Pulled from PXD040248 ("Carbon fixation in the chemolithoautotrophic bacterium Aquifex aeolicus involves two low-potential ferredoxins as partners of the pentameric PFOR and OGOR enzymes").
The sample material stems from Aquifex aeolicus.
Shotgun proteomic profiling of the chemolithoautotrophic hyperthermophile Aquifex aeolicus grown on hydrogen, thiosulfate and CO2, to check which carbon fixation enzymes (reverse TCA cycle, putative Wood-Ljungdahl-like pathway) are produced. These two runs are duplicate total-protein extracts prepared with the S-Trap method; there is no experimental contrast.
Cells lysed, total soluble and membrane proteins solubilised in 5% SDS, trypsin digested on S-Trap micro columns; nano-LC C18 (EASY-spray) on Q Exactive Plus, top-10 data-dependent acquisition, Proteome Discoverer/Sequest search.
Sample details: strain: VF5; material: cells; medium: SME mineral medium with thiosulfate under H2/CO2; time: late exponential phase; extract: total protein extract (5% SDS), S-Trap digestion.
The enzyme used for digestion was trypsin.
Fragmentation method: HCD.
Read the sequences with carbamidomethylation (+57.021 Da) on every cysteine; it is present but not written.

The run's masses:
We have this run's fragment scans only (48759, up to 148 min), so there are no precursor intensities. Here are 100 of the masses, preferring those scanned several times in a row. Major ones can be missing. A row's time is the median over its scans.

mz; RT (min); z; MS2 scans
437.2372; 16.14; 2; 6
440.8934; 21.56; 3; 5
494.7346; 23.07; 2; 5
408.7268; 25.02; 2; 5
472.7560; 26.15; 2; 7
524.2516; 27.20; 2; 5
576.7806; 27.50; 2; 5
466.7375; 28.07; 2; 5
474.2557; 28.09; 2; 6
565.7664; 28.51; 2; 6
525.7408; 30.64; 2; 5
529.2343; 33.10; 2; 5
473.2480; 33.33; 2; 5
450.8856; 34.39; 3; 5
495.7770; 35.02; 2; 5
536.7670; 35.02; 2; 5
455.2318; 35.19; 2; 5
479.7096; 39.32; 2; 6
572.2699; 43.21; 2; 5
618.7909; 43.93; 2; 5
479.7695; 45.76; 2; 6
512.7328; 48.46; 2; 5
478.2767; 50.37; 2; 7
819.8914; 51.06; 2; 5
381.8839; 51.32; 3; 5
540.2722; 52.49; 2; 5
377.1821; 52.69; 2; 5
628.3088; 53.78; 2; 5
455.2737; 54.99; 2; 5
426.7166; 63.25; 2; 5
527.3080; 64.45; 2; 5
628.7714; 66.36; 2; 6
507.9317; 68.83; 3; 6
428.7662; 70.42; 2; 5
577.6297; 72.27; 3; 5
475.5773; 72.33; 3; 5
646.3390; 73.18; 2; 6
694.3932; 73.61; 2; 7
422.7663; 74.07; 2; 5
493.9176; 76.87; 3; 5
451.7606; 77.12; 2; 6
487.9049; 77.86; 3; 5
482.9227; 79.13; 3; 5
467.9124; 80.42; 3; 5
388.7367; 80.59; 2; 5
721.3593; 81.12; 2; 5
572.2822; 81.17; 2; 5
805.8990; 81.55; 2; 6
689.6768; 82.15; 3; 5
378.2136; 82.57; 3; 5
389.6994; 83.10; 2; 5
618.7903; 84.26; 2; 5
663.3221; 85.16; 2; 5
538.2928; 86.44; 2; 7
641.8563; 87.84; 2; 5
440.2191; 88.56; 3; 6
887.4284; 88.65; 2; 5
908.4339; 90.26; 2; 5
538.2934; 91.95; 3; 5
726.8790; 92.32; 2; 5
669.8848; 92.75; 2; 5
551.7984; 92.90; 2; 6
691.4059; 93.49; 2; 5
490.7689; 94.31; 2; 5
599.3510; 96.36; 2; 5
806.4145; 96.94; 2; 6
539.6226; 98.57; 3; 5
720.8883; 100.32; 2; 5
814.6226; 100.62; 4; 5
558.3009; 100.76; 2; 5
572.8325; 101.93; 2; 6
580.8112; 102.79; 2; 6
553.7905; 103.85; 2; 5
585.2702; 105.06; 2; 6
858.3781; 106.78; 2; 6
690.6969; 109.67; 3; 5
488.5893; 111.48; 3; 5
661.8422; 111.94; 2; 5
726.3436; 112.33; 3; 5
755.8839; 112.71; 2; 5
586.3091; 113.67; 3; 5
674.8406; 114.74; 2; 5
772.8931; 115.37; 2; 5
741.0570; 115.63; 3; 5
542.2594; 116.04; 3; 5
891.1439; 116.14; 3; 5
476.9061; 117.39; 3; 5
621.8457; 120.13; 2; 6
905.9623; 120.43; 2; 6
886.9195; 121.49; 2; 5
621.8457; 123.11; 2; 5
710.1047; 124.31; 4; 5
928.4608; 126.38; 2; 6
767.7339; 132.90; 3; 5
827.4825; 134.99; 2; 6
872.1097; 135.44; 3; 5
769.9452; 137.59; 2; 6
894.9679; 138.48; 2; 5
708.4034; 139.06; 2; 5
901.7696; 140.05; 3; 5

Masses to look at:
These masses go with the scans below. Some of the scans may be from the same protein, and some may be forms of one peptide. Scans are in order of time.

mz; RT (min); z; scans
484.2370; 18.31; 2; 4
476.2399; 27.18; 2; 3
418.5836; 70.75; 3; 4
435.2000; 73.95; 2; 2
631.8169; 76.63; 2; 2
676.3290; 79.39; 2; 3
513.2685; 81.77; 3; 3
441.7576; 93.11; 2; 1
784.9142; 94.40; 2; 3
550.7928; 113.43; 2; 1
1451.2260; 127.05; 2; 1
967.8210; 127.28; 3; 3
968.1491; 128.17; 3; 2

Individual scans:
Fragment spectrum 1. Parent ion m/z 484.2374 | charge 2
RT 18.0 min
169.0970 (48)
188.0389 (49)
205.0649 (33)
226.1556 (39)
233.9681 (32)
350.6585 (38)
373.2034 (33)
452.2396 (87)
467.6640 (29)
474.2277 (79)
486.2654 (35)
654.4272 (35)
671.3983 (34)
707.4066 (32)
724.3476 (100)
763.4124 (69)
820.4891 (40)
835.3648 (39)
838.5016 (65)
Possible peptides:
* GM[Oxidation]TFRPDK | 60%
* none of these | 40%
Protein: Protease I (pfpI, O66869), if the peptide is right
Peak annotations: 205.0649 -> b2 | 373.2034 -> y6-H2O++ | 452.2396 -> precursor-CH4SO++ | 763.4124 -> y6

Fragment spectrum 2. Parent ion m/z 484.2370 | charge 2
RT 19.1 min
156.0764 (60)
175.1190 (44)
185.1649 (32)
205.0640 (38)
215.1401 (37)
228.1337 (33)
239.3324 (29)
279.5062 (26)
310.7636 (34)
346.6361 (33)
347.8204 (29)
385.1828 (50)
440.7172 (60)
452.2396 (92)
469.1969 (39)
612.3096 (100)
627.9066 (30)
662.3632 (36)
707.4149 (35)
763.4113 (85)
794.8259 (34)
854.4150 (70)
Possible peptides:
* GM[Oxidation]TFRPDK | 90%
Protein: Protease I (pfpI, O66869)
Peak annotations: 205.0640 -> b2 | 452.2396 -> precursor-CH4SO++ | 662.3632 -> y5 | 763.4113 -> y6

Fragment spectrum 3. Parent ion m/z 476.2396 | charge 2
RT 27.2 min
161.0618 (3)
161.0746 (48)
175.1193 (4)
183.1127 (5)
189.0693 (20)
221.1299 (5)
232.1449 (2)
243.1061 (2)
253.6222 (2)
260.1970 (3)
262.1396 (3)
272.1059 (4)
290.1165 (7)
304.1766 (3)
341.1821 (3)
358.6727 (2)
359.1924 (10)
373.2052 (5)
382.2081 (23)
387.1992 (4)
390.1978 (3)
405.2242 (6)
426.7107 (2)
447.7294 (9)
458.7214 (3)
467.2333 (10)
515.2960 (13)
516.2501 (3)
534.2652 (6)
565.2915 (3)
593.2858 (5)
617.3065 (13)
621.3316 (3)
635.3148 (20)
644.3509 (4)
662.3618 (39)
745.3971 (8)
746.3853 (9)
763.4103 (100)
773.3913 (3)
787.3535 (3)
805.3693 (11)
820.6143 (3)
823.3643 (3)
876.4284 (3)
Against scan 2, this peptide measures about 15.99 Da lighter. Recurring here: that scan's y5 and y6. Moved by the same mass: that scan's b2 to 189.0693.
Possible peptides:
* GMTFRPDK | 99%
Protein: Protease I (pfpI, O66869)
Peak annotations: 161.0746 -> a2 | 189.0693 -> b2 | 262.1396 -> y2 | 272.1059 -> b3-H2O | 290.1165 -> b3 | 304.1766 -> int FR | 341.1821 -> y3-H2O | 359.1924 -> y3 | 373.2052 -> y6-H2O++ | 382.2081 -> y6++ | 405.2242 -> int TFR | 447.7294 -> y7++ | 467.2333 -> precursor-H2O++ | 515.2960 -> y4 | 565.2915 -> a5 | 593.2858 -> b5 | 644.3509 -> y5-H2O | 662.3618 -> y5 | 745.3971 -> y6-H2O | 746.3853 -> y6-NH3 | 763.4103 -> y6 | 787.3535 -> b7-H2O | 805.3693 -> b7

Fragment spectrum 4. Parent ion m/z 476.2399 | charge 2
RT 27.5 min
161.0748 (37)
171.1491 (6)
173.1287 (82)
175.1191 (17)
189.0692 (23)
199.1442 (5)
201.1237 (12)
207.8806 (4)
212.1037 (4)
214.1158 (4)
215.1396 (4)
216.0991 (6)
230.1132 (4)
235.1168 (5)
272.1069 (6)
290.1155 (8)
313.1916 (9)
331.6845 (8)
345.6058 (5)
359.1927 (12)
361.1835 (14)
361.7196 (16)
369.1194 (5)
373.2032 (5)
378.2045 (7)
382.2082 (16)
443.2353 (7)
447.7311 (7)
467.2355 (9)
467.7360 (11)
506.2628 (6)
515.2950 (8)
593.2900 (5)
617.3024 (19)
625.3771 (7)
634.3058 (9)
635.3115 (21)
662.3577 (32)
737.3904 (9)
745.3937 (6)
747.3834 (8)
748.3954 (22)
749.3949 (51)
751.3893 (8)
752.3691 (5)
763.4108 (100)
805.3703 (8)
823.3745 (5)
The same precursor as scan 3 and at about the same time. Shared peaks include that scan's b5, b7, y3, y4, y5, y6, y6++ and y7++.
Possible peptides:
* GMTFRPDK | 99%
Protein: Protease I (pfpI, O66869)
Peak annotations: 161.0748 -> a2 | 189.0692 -> b2 | 272.1069 -> b3-H2O | 290.1155 -> b3 | 331.6845 -> y5++ | 359.1927 -> y3 | 373.2032 -> y6-H2O++ | 382.2082 -> y6++ | 447.7311 -> y7++ | 467.2355 -> precursor-H2O++ | 515.2950 -> y4 | 593.2900 -> b5 | 662.3577 -> y5 | 745.3937 -> y6-H2O | 763.4108 -> y6 | 805.3703 -> b7

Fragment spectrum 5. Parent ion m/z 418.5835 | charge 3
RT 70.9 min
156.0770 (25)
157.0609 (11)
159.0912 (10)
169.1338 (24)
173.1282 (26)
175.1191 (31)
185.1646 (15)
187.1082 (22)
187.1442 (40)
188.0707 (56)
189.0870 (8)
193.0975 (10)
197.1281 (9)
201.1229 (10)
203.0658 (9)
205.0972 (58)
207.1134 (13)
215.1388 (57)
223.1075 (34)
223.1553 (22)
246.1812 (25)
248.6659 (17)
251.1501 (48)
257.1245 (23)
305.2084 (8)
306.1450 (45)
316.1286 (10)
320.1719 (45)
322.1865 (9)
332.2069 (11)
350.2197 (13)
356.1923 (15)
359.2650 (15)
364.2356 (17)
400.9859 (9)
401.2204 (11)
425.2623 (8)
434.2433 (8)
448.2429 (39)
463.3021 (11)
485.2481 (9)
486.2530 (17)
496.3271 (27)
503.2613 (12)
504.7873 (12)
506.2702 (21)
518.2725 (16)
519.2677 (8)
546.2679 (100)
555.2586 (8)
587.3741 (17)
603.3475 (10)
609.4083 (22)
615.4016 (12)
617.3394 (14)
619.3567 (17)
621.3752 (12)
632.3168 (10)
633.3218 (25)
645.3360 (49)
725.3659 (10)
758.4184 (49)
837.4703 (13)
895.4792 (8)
Possible peptides:
* RYPEVLHIVK | 99%
Protein: Protease I (pfpI, O66869)
Peak annotations: 246.1812 -> y2 | 248.6659 -> y4++ | 305.2084 -> y5++ | 320.1719 -> b2 | 350.2197 -> int VLH | 359.2650 -> y3 | 364.2356 -> int LHI | 448.2429 -> b7++ | 463.3021 -> int VLHI | 496.3271 -> y4 | 504.7873 -> b8++ | 518.2725 -> a4 | 546.2679 -> b4 | 609.4083 -> y5 | 617.3394 -> a5 | 645.3360 -> b5 | 758.4184 -> b6 | 895.4792 -> b7

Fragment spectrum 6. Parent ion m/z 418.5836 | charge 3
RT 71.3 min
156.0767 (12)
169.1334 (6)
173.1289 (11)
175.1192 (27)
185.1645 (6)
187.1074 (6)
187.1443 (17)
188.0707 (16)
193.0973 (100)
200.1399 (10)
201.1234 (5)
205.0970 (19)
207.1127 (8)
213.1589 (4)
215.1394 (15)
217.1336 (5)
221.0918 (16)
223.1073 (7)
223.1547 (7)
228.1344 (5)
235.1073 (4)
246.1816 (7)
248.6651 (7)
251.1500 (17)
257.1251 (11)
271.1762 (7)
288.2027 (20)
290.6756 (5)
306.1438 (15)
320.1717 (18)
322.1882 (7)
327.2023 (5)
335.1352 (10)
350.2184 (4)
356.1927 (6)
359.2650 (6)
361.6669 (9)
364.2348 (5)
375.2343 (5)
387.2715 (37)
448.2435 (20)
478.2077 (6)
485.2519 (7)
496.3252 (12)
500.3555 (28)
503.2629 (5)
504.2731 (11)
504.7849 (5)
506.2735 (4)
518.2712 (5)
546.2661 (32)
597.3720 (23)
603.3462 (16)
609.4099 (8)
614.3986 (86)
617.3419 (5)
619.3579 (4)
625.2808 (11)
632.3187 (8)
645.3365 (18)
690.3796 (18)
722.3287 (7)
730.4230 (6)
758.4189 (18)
The same precursor as scan 5 and at about the same time. Shared peaks include scan 5's b6, b7++, b8++, y2, y3, y4, y4++ and y5.
Possible peptides:
* RYPEVLHIVK | 99%
Protein: Protease I (pfpI, O66869)
Peak annotations: 246.1816 -> y2 | 248.6651 -> y4++ | 320.1717 -> b2 | 359.2650 -> y3 | 448.2435 -> b7++ | 496.3252 -> y4 | 504.7849 -> b8++ | 518.2712 -> a4 | 546.2661 -> b4 | 609.4099 -> y5 | 617.3419 -> a5 | 645.3365 -> b5 | 730.4230 -> a6 | 758.4189 -> b6

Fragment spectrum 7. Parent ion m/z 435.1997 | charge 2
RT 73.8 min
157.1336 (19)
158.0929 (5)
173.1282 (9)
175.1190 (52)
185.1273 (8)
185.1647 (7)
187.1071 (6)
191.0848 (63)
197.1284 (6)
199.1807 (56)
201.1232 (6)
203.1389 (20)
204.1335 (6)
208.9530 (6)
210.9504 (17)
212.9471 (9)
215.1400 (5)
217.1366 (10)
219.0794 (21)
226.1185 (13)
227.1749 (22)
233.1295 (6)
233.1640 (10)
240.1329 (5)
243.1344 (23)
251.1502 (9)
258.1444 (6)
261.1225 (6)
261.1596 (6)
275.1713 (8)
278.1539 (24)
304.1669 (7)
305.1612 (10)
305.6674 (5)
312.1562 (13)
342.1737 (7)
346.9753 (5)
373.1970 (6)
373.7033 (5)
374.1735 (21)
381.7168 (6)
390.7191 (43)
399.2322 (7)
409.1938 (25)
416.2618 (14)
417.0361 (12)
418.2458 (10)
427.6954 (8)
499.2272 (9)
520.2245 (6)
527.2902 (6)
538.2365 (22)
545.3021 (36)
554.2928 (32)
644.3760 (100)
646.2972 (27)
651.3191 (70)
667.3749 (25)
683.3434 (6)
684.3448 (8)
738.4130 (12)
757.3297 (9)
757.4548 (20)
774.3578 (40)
Possible peptides:
* SMLEMMK | 95%
Protein: Protease I (pfpI, O66869)
Peak annotations: 191.0848 -> a2 | 219.0794 -> b2 | 261.1225 -> y2-NH3 | 278.1539 -> y2 | 304.1669 -> a3 | 374.1735 -> int MLE | 409.1938 -> y3 | 520.2245 -> y4-H2O | 538.2365 -> y4 | 651.3191 -> y5
Apparently also in the isolation window: LLVELQR/2 at m/z 435.77, with 175.1190 -> y1 | 227.1749 -> b2 | 416.2618 -> y3 | 545.3021 -> y4 | 644.3760 -> y5 | 757.4548 -> y6

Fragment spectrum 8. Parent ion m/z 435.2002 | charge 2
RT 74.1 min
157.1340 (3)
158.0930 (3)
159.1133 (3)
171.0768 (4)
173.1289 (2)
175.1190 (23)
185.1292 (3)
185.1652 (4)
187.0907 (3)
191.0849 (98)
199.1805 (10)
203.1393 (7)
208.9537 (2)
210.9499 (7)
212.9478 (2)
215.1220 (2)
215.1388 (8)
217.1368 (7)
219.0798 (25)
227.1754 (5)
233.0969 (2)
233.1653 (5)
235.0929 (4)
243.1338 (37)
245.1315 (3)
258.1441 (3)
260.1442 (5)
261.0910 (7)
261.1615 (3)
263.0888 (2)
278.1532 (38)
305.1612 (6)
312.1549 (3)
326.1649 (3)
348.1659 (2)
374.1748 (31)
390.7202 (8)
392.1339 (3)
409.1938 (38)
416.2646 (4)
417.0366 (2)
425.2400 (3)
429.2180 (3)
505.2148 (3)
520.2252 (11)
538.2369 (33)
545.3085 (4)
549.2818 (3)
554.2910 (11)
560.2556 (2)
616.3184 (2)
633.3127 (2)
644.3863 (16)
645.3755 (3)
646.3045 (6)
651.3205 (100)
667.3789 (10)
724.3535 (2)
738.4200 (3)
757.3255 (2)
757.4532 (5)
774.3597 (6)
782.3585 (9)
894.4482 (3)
The same precursor as scan 7 and at about the same time. Shared peaks include that scan's b2, y2, y3, y4 and y5.
Possible peptides:
* SMLEMMK | 99%
Protein: Protease I (pfpI, O66869)
Peak annotations: 191.0849 -> a2 | 215.1388 -> int LE-CO | 217.1368 -> int ML-CO | 219.0798 -> b2 | 233.0969 -> int EM-CO | 235.0929 -> int MM-CO | 243.1338 -> int LE | 245.1315 -> int ML | 260.1442 -> y2-H2O | 261.0910 -> int EM | 263.0888 -> int MM | 278.1532 -> y2 | 326.1649 -> y5++ | 374.1748 -> int MLE | 392.1339 -> int EMM | 409.1938 -> y3 | 505.2148 -> int MLEM | 520.2252 -> y4-H2O | 538.2369 -> y4 | 633.3127 -> y5-H2O | 651.3205 -> y5 | 782.3585 -> y6

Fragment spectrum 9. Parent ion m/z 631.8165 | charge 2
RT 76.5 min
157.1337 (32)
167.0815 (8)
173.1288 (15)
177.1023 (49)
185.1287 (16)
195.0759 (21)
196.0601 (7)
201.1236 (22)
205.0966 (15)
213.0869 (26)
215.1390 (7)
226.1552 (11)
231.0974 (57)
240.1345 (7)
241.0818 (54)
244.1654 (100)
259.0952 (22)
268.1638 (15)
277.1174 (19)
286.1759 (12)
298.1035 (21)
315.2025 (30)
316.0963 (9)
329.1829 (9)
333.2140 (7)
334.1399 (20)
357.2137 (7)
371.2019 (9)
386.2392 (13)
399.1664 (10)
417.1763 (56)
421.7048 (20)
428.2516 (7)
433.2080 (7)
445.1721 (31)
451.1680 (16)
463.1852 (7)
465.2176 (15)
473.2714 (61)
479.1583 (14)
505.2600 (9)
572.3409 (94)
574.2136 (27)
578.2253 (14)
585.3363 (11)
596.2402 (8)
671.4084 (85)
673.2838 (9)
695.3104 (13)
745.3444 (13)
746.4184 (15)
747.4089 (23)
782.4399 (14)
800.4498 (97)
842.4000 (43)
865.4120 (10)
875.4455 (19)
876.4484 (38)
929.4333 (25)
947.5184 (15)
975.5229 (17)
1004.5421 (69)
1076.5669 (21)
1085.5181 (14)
Possible peptides:
* EEGFEVVSAAPK | 99%
Protein: Protease I (pfpI, O66869)
Peak annotations: 177.1023 -> int GF-CO | 205.0966 -> int GF | 226.1552 -> y2-H2O | 231.0974 -> a2 | 240.1345 -> int AAP | 241.0818 -> b2-H2O | 244.1654 -> y2 | 259.0952 -> b2 | 268.1638 -> int VVS-H2O | 277.1174 -> int FE | 286.1759 -> int VVS | 298.1035 -> b3-H2O | 315.2025 -> y3 | 329.1829 -> int VSAA | 334.1399 -> int EGF | 357.2137 -> int VVSA | 386.2392 -> y4 | 433.2080 -> int GFEV | 445.1721 -> b4-H2O | 463.1852 -> b4 | 473.2714 -> y5 | 572.3409 -> y6 | 574.2136 -> b5-H2O | 671.4084 -> y7 | 673.2838 -> b6-H2O | 782.4399 -> y8-H2O | 800.4498 -> y8 | 947.5184 -> y9 | 1004.5421 -> y10
Apparently also in the isolation window: EM[Oxidation]GYVVIGVSPDSTASHK/3 at m/z 631.64, with 371.2019 -> y3 | 596.2402 -> b5 | 695.3104 -> b6 | 745.3444 -> y7 | 842.4000 -> y8 | 865.4120 -> b8 | 929.4333 -> y9 | 1085.5181 -> y11

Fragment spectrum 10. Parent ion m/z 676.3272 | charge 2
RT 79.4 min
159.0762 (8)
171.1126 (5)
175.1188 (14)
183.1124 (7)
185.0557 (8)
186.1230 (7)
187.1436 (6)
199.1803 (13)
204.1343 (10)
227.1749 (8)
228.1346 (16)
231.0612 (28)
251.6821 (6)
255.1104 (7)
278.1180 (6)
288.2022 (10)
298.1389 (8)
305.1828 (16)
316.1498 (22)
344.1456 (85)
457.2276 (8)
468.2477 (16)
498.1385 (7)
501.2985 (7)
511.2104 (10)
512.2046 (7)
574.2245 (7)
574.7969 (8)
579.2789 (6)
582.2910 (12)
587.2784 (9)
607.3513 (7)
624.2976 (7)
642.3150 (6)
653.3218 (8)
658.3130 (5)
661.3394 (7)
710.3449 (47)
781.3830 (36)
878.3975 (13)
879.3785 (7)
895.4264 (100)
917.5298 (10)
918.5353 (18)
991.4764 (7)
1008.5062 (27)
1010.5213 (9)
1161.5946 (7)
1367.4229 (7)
Possible peptides:
* DDLINAGANYTGK | 99%
Protein: Protease I (pfpI, O66869)
Peak annotations: 159.0762 -> int TG | 186.1230 -> y2-H2O | 199.1803 -> int LI-CO | 204.1343 -> y2 | 227.1749 -> int LI | 228.1346 -> int IN | 231.0612 -> b2 | 305.1828 -> y3 | 316.1498 -> a3 | 344.1456 -> b3 | 457.2276 -> b4 | 468.2477 -> y4 | 582.2910 -> y5 | 624.2976 -> b6-H2O | 642.3150 -> b6 | 653.3218 -> y6 | 710.3449 -> y7 | 781.3830 -> y8 | 878.3975 -> y9-NH3 | 895.4264 -> y9 | 991.4764 -> y10-NH3 | 1008.5062 -> y10

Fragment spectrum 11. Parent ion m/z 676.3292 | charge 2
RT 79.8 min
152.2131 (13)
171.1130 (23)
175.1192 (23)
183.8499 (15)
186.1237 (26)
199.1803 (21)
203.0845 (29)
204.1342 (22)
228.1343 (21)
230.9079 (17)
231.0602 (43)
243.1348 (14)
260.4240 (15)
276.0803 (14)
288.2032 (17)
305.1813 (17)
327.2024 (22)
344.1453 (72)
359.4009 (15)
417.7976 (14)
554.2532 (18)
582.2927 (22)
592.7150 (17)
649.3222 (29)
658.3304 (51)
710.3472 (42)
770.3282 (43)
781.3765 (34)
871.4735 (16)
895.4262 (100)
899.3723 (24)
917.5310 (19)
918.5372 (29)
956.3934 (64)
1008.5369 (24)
The same precursor as scan 10 and at about the same time. Shared peaks include that scan's b2, b3, y2, y3, y5, y7, y8 and y9.
Possible peptides:
* DDLINAGANYTGK | 99%
Protein: Protease I (pfpI, O66869)
Peak annotations: 186.1237 -> y2-H2O | 204.1342 -> y2 | 231.0602 -> b2 | 305.1813 -> y3 | 344.1453 -> b3 | 582.2927 -> y5 | 710.3472 -> y7 | 781.3765 -> y8 | 895.4262 -> y9

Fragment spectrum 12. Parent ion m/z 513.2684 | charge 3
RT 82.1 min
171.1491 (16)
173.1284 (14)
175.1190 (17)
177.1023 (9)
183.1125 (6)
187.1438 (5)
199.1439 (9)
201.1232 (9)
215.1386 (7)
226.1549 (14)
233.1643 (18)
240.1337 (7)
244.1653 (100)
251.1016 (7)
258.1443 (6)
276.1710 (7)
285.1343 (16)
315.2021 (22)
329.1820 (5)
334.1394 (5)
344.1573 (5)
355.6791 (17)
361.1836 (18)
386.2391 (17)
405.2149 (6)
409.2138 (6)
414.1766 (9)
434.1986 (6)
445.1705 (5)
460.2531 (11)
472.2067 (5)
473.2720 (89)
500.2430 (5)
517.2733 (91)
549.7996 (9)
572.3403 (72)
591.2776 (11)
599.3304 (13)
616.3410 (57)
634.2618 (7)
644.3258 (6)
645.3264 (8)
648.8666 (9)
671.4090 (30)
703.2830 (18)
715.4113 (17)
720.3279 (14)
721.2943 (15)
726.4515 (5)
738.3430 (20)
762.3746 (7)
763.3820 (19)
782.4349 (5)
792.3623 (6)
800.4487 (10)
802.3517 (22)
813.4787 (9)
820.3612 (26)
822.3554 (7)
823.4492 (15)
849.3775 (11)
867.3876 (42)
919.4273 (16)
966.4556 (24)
Relative to scan 9, the neutral mass is about 275.16 Da heavier. Shared peaks include scan 9's y2, y3, y4, y5, y6, y7 and y8. Moved by the same mass: scan 9's b4 to 738.3430 (b6 here).
Possible peptides:
* FKEEGFEVVSAAPK | 99%
Protein: Protease I (pfpI, O66869)
Peak annotations: 171.1491 -> int VV-CO | 199.1439 -> int VV | 226.1549 -> y2-H2O | 240.1337 -> int AAP | 244.1653 -> y2 | 258.1443 -> int KE | 276.1710 -> b2 | 315.2021 -> y3 | 329.1820 -> int VSAA | 334.1394 -> int EGF | 386.2391 -> y4 | 405.2149 -> b3 | 434.1986 -> b7++ | 473.2720 -> y5 | 572.3403 -> y6 | 591.2776 -> b5 | 671.4090 -> y7 | 720.3279 -> b6-H2O | 738.3430 -> b6 | 782.4349 -> y8-H2O | 800.4487 -> y8 | 849.3775 -> b7-H2O | 867.3876 -> b7 | 966.4556 -> b8
Apparently also in the isolation window: FHEGYSVVVGVGER/3 at m/z 512.26, with 175.1190 -> y1 | 285.1343 -> b2 | 361.1836 -> y3 | 414.1766 -> b3 | 460.2531 -> y4 | 517.2733 -> y5 | 616.3410 -> y6 | 634.2618 -> b5 | 715.4113 -> y7 | 721.2943 -> b6 | 820.3612 -> b7 | 919.4273 -> b8

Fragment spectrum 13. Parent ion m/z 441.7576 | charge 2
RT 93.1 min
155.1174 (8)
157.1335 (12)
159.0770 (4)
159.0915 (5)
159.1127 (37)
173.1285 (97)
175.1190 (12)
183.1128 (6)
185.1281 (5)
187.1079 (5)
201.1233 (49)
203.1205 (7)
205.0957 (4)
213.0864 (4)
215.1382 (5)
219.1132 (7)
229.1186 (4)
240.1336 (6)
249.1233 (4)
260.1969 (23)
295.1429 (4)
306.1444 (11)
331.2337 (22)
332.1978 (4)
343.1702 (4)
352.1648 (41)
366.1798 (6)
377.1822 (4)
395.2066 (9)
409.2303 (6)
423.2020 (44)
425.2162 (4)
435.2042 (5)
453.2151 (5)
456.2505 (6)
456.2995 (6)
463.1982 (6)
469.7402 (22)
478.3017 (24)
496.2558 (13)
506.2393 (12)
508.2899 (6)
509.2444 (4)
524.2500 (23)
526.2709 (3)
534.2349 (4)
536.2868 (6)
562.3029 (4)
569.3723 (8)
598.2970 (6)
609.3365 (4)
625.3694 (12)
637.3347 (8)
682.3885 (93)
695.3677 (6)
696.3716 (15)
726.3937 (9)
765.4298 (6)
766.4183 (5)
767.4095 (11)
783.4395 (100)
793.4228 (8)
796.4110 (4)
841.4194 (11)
Possible peptides:
* VTGFFAIK | 99%
Protein: Protease I (pfpI, O66869)
Peak annotations: 157.1335 -> int AI-CO | 159.0770 -> int TG | 173.1285 -> a2 | 183.1128 -> b2-H2O | 185.1281 -> int AI | 201.1233 -> b2 | 205.0957 -> int GF | 219.1132 -> int FA | 240.1336 -> b3-H2O | 260.1969 -> y2 | 295.1429 -> int FF | 306.1444 -> int TGF | 331.2337 -> y3 | 332.1978 -> int FAI | 352.1648 -> int GFF | 366.1798 -> int FFA | 423.2020 -> int GFFA | 453.2151 -> int TGFF | 478.3017 -> y4 | 625.3694 -> y5 | 682.3885 -> y6 | 765.4298 -> y7-H2O | 766.4183 -> y7-NH3 | 783.4395 -> y7

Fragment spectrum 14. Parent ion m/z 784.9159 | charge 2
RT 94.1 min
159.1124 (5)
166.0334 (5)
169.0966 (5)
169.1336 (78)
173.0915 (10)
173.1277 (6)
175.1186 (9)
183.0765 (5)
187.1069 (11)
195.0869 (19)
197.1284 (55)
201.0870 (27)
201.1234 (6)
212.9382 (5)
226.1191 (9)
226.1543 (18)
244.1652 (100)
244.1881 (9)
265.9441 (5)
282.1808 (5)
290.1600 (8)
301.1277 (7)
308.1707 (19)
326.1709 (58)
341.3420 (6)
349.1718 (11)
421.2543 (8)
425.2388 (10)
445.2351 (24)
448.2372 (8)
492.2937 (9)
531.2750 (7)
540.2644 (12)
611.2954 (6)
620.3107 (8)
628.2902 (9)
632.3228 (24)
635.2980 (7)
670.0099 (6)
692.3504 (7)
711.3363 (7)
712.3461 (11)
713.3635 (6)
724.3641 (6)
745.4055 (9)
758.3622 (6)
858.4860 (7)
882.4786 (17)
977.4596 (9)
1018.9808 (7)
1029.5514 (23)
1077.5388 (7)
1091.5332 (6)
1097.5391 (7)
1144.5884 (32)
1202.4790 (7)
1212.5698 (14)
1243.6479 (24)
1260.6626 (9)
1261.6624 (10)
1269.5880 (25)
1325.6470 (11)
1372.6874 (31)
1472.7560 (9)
Possible peptides:
* PVEVDGNLITATDPK | 90%
Protein: Protease I (pfpI, O66869)
Peak annotations: 169.1336 -> a2 | 173.0915 -> int TA | 197.1284 -> b2 | 226.1543 -> y2-H2O | 244.1652 -> y2 | 326.1709 -> b3 | 425.2388 -> b4 | 531.2750 -> y5 | 540.2644 -> b5 | 632.3228 -> y6 | 711.3363 -> b7 | 745.4055 -> y7 | 858.4860 -> y8 | 1029.5514 -> y10 | 1144.5884 -> y11 | 1243.6479 -> y12 | 1325.6470 -> b13 | 1372.6874 -> y13

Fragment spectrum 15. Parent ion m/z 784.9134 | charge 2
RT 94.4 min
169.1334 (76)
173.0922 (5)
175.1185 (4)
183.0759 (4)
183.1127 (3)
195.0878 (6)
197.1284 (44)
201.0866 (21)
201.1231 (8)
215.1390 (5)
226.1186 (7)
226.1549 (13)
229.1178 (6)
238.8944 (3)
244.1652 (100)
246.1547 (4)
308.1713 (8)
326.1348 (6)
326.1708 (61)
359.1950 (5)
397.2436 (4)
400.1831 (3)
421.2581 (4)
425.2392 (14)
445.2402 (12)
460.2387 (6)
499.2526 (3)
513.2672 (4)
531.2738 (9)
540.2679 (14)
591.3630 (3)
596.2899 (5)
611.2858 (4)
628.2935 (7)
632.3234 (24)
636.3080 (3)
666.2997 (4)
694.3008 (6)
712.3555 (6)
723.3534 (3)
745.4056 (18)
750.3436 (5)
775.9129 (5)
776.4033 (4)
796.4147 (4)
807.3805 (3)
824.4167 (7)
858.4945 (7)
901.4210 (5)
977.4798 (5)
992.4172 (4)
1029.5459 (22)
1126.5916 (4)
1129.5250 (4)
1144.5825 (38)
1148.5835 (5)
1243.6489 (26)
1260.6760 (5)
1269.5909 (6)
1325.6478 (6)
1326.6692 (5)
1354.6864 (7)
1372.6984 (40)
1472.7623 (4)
Same precursor as scan 14 and at about the same time. Recurring here: that scan's y5, y6, y7, y8, y10, y11, y12 and y13.
Possible peptides:
* PVEVDGNLITATDPK | 99%
Protein: Protease I (pfpI, O66869)
Peak annotations: 169.1334 -> a2 | 173.0922 -> int TA | 197.1284 -> b2 | 201.1231 -> int VE-CO | 215.1390 -> int IT | 226.1549 -> y2-H2O | 229.1178 -> int VE | 244.1652 -> y2 | 326.1708 -> b3 | 359.1950 -> y3 | 397.2436 -> a4 | 400.1831 -> int DGNL | 425.2392 -> b4 | 460.2387 -> y4 | 513.2672 -> y5-H2O | 531.2738 -> y5 | 540.2679 -> b5 | 632.3234 -> y6 | 694.3008 -> b7-NH3 | 745.4056 -> y7 | 775.9129 -> precursor-H2O++ | 776.4033 -> precursor-NH3++ | 796.4147 -> a8 | 807.3805 -> b8-NH3 | 824.4167 -> b8 | 858.4945 -> y8 | 1029.5459 -> y10 | 1126.5916 -> y11-H2O | 1144.5825 -> y11 | 1243.6489 -> y12 | 1325.6478 -> b13 | 1354.6864 -> y13-H2O | 1372.6984 -> y13

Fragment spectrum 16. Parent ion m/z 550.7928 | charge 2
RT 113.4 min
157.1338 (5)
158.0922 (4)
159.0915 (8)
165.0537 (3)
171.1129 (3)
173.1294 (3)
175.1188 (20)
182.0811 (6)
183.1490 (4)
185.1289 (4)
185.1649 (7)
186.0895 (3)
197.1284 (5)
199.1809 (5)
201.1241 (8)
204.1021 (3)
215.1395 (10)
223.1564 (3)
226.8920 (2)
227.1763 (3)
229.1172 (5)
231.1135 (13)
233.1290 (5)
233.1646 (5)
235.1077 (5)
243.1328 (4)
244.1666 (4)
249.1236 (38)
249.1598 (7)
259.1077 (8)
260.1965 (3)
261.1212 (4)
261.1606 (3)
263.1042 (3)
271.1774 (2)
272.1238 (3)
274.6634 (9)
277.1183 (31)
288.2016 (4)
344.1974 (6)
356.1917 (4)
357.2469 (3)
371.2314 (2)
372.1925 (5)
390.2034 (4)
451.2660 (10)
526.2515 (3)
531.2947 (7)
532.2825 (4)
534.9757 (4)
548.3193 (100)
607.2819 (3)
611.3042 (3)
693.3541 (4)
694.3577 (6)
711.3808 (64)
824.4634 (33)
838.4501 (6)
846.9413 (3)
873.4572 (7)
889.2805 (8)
Possible peptides:
* EFIYPYLR | 99%
Protein: Protease I (pfpI, O66869)
Peak annotations: 158.0922 -> y1-NH3 | 175.1188 -> y1 | 233.1290 -> int YP-CO | 233.1646 -> int FI-CO | 249.1236 -> a2 | 259.1077 -> b2-H2O | 261.1212 -> int YP | 261.1606 -> int FI | 271.1774 -> y2-NH3 | 274.6634 -> y4++ | 277.1183 -> b2 | 288.2016 -> y2 | 356.1917 -> y5++ | 372.1925 -> b3-H2O | 390.2034 -> b3 | 451.2660 -> y3 | 531.2947 -> y4-NH3 | 548.3193 -> y4 | 694.3577 -> y5-NH3 | 711.3808 -> y5 | 824.4634 -> y6

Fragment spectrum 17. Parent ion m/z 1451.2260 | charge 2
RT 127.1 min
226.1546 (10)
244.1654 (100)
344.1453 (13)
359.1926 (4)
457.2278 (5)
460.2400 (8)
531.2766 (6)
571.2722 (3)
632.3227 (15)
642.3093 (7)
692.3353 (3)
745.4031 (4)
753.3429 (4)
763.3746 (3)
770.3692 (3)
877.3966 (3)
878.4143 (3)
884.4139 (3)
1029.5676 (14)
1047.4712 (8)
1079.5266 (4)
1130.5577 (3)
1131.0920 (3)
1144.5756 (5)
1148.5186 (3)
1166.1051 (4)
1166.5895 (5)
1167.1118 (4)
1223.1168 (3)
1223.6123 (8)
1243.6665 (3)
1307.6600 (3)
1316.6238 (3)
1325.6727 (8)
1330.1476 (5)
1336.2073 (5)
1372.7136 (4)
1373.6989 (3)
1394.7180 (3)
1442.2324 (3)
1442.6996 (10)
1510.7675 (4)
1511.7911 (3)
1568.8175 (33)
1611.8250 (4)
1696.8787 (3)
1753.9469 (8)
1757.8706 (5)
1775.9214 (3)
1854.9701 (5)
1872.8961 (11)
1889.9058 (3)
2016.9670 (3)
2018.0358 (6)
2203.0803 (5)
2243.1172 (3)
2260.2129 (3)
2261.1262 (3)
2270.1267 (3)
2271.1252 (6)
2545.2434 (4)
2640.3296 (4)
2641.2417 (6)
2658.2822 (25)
Compared with scan 14, this peptide measures about 1332.62 Da heavier. The peaks in common include scan 14's y2, y5, y6, y7, y10, y11, y12 and y13. Shifted by that mass: that scan's b4 to 1757.8706 (b17 here), b5 to 1872.8961 (b18 here), b13 to 2658.2822 (b26 here).
Possible peptides:
* DDLINAGANYTGKPVEVDGNLITATDPK | 99%
Protein: Protease I (pfpI, O66869)
Peak annotations: 226.1546 -> y2-H2O | 244.1654 -> y2 | 344.1453 -> b3 | 359.1926 -> y3 | 457.2278 -> b4 | 460.2400 -> y4 | 531.2766 -> y5 | 571.2722 -> b5 | 632.3227 -> y6 | 642.3093 -> b6 | 745.4031 -> y7 | 753.3429 -> b8-NH3 | 770.3692 -> b8 | 884.4139 -> b9 | 1029.5676 -> y10 | 1047.4712 -> b10 | 1130.5577 -> y22++ | 1144.5756 -> y11 | 1148.5186 -> b11 | 1166.1051 -> y23++ | 1223.1168 -> y24++ | 1223.6123 -> y24++ M+1 | 1243.6665 -> y12 | 1316.6238 -> b13-NH3 | 1336.2073 -> y26++ | 1372.7136 -> y13 | 1442.2324 -> precursor-H2O++ | 1442.6996 -> precursor-NH3++ | 1568.8175 -> y15 | 1753.9469 -> y17 | 1757.8706 -> b17 | 1854.9701 -> y18 | 1872.8961 -> b18 | 2018.0358 -> y19 | 2243.1172 -> y22-NH3 | 2270.1267 -> b22 | 2271.1252 -> b22 M+1 | 2641.2417 -> b26-NH3 | 2658.2822 -> b26

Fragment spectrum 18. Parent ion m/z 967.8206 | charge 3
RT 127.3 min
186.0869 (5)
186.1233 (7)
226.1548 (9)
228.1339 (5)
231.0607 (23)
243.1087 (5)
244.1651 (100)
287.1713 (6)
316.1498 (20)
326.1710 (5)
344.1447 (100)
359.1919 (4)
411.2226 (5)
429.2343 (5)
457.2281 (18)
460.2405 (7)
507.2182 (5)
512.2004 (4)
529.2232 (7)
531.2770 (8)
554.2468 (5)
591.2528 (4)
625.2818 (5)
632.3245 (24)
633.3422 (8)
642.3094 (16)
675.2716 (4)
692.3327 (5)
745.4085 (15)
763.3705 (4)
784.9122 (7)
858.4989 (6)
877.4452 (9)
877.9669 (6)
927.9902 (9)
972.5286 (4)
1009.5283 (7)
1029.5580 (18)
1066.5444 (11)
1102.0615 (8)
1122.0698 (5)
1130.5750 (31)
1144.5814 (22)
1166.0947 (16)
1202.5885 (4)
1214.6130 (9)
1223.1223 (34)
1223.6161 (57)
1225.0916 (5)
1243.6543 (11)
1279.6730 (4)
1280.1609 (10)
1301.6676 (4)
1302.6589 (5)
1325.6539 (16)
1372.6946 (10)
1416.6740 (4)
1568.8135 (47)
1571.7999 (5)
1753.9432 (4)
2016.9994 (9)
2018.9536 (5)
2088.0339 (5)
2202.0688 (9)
Same neutral mass as scan 17, at another charge and at about the same time. Recurring here: that scan's y11, y12, y13, y15, y17, y22++, y23++ and y24++.
Possible peptides:
* DDLINAGANYTGKPVEVDGNLITATDPK | 99%
Protein: Protease I (pfpI, O66869)
Peak annotations: 186.0869 -> int NA | 186.1233 -> int GK | 226.1548 -> y2-H2O | 228.1339 -> int IN | 231.0607 -> b2 | 243.1087 -> int NAG | 244.1651 -> y2 | 287.1713 -> int TGK | 316.1498 -> a3 | 326.1710 -> int PVE | 344.1447 -> b3 | 359.1919 -> y3 | 429.2343 -> a4 | 457.2281 -> b4 | 460.2405 -> y4 | 531.2770 -> y5 | 554.2468 -> b5-NH3 | 625.2818 -> b6-NH3 | 632.3245 -> y6 | 642.3094 -> b6 | 745.4085 -> y7 | 784.9122 -> y15++ | 858.4989 -> y8 | 927.9902 -> y18++ | 972.5286 -> y9 | 1009.5283 -> y19++ | 1029.5580 -> y10 | 1066.5444 -> y20++ | 1102.0615 -> y21++ | 1122.0698 -> y22-NH3++ | 1130.5750 -> y22++ | 1144.5814 -> y11 | 1166.0947 -> y23++ | 1214.6130 -> y24-NH3++ | 1223.1223 -> y24++ | 1223.6161 -> y24++ M+1 | 1243.6543 -> y12 | 1372.6946 -> y13 | 1568.8135 -> y15 | 1753.9432 -> y17

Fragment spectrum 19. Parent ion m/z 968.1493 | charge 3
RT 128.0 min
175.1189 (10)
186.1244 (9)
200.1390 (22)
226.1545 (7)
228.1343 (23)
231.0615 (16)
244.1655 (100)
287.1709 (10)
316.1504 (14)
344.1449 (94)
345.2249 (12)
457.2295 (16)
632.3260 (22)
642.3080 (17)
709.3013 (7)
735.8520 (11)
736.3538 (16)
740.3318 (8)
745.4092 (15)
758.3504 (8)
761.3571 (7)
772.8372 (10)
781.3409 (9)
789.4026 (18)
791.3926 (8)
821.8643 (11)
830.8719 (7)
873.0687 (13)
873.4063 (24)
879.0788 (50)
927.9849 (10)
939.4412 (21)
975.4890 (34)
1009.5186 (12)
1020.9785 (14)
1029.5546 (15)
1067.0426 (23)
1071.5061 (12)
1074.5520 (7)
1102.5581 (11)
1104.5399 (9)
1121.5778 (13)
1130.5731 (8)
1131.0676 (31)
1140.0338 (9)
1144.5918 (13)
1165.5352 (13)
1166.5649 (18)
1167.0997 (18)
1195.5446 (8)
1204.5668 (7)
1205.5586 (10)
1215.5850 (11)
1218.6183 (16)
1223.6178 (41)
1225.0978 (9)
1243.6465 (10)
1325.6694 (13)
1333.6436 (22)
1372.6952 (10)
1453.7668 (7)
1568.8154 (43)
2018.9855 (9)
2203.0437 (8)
Compared with scan 18, the neutral mass is about 0.99 Da heavier. Recurring here: scan 18's y7, y10, y11, y12, y13, y15, y18++ and y19++. Shifted by that mass, divided by the ion's charge: scan 18's y20++ to 1067.0426, y21++ to 1102.5581, y22++ to 1131.0676, y24++ to 1223.6178.
Possible peptides:
* DDLINAGAN[Deamidated]YTGKPVEVDGNLITATDPK | 98%
Protein: Protease I (pfpI, O66869)
Peak annotations: 186.1244 -> int GK | 200.1390 -> int IN-CO | 226.1545 -> y2-H2O | 228.1343 -> int IN | 231.0615 -> b2 | 244.1655 -> y2 | 287.1709 -> int TGK | 316.1504 -> a3 | 344.1449 -> b3 | 457.2295 -> b4 | 632.3260 -> y6 | 642.3080 -> b6 | 745.4092 -> y7 | 927.9849 -> y18++ | 1009.5186 -> y19++ | 1029.5546 -> y10 | 1067.0426 -> y20++ | 1102.5581 -> y21++ | 1131.0676 -> y22++ | 1144.5918 -> y11 | 1223.6178 -> y24++ | 1243.6465 -> y12 | 1372.6952 -> y13 | 1453.7668 -> y14-H2O | 1568.8154 -> y15

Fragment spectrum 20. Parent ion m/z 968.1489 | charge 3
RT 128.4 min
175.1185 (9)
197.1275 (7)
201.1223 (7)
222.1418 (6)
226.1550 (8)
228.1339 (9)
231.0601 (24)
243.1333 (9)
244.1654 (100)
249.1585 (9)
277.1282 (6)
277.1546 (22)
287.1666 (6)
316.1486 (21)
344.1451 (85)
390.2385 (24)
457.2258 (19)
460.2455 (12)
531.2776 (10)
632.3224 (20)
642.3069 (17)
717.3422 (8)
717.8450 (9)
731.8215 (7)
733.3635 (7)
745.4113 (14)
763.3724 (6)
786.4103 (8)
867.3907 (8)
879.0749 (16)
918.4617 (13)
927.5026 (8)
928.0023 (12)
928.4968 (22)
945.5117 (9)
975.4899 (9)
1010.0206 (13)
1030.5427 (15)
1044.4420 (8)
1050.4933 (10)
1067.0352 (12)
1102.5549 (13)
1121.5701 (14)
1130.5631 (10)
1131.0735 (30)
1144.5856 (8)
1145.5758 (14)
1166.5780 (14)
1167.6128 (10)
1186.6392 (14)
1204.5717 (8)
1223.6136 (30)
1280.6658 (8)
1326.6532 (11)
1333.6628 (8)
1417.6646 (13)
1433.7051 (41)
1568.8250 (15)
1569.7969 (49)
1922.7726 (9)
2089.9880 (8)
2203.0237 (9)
Same precursor as scan 19 and at about the same time. A modification may sit on another residue here, which would move the fragments between the two sites. Recurring here: that scan's b6, y2, y6, y7, y20++, y21++, y22++ and y24++.
Possible peptides:
* DDLINAGANYTGKPVEVDGN[Deamidated]LITATDPK | 95%
Protein: Protease I (pfpI, O66869)
Peak annotations: 197.1275 -> int PV | 226.1550 -> y2-H2O | 228.1339 -> int IN | 231.0601 -> b2 | 244.1654 -> y2 | 316.1486 -> a3 | 344.1451 -> b3 | 457.2258 -> b4 | 460.2455 -> y4 | 531.2776 -> y5 | 632.3224 -> y6 | 642.3069 -> b6 | 745.4113 -> y7 | 867.3907 -> b9-NH3 | 928.4968 -> y18++ | 1010.0206 -> y19++ | 1030.5427 -> y10 | 1067.0352 -> y20++ | 1102.5549 -> y21++ | 1131.0735 -> y22++ | 1145.5758 -> y11 | 1166.5780 -> y23++ | 1223.6136 -> y24++ | 1333.6628 -> b13 | 1569.7969 -> y15

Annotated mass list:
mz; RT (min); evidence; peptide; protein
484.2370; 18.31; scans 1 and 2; GM[Oxidation]TFRPDK; pfpI
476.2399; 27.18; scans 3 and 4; GMTFRPDK; pfpI
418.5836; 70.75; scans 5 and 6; RYPEVLHIVK; pfpI
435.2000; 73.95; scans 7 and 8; SMLEMMK; pfpI
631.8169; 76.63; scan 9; EEGFEVVSAAPK; pfpI
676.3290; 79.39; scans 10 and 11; DDLINAGANYTGK; pfpI
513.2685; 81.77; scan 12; FKEEGFEVVSAAPK; pfpI
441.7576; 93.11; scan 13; VTGFFAIK; pfpI
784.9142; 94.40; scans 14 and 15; PVEVDGNLITATDPK; pfpI
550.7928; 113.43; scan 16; EFIYPYLR; pfpI
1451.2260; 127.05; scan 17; DDLINAGANYTGKPVEVDGNLITATDPK; pfpI
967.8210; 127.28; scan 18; DDLINAGANYTGKPVEVDGNLITATDPK; pfpI
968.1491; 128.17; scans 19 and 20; DDLINAGAN[Deamidated]YTGKPVEVDGNLITATDPK; pfpI

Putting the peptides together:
- Scans 2, 3, 4, 5, 6, 7, 8, 9, 10, 11, 12, 13, 14, 15, 16, 17, 18, 19 and 20: 10 peptides of Protease I (pfpI, O66869). These scans cover residues 16-37, 46-53, 79-88 and 118-160 of its 167 residues. Scan 1 may belong here too.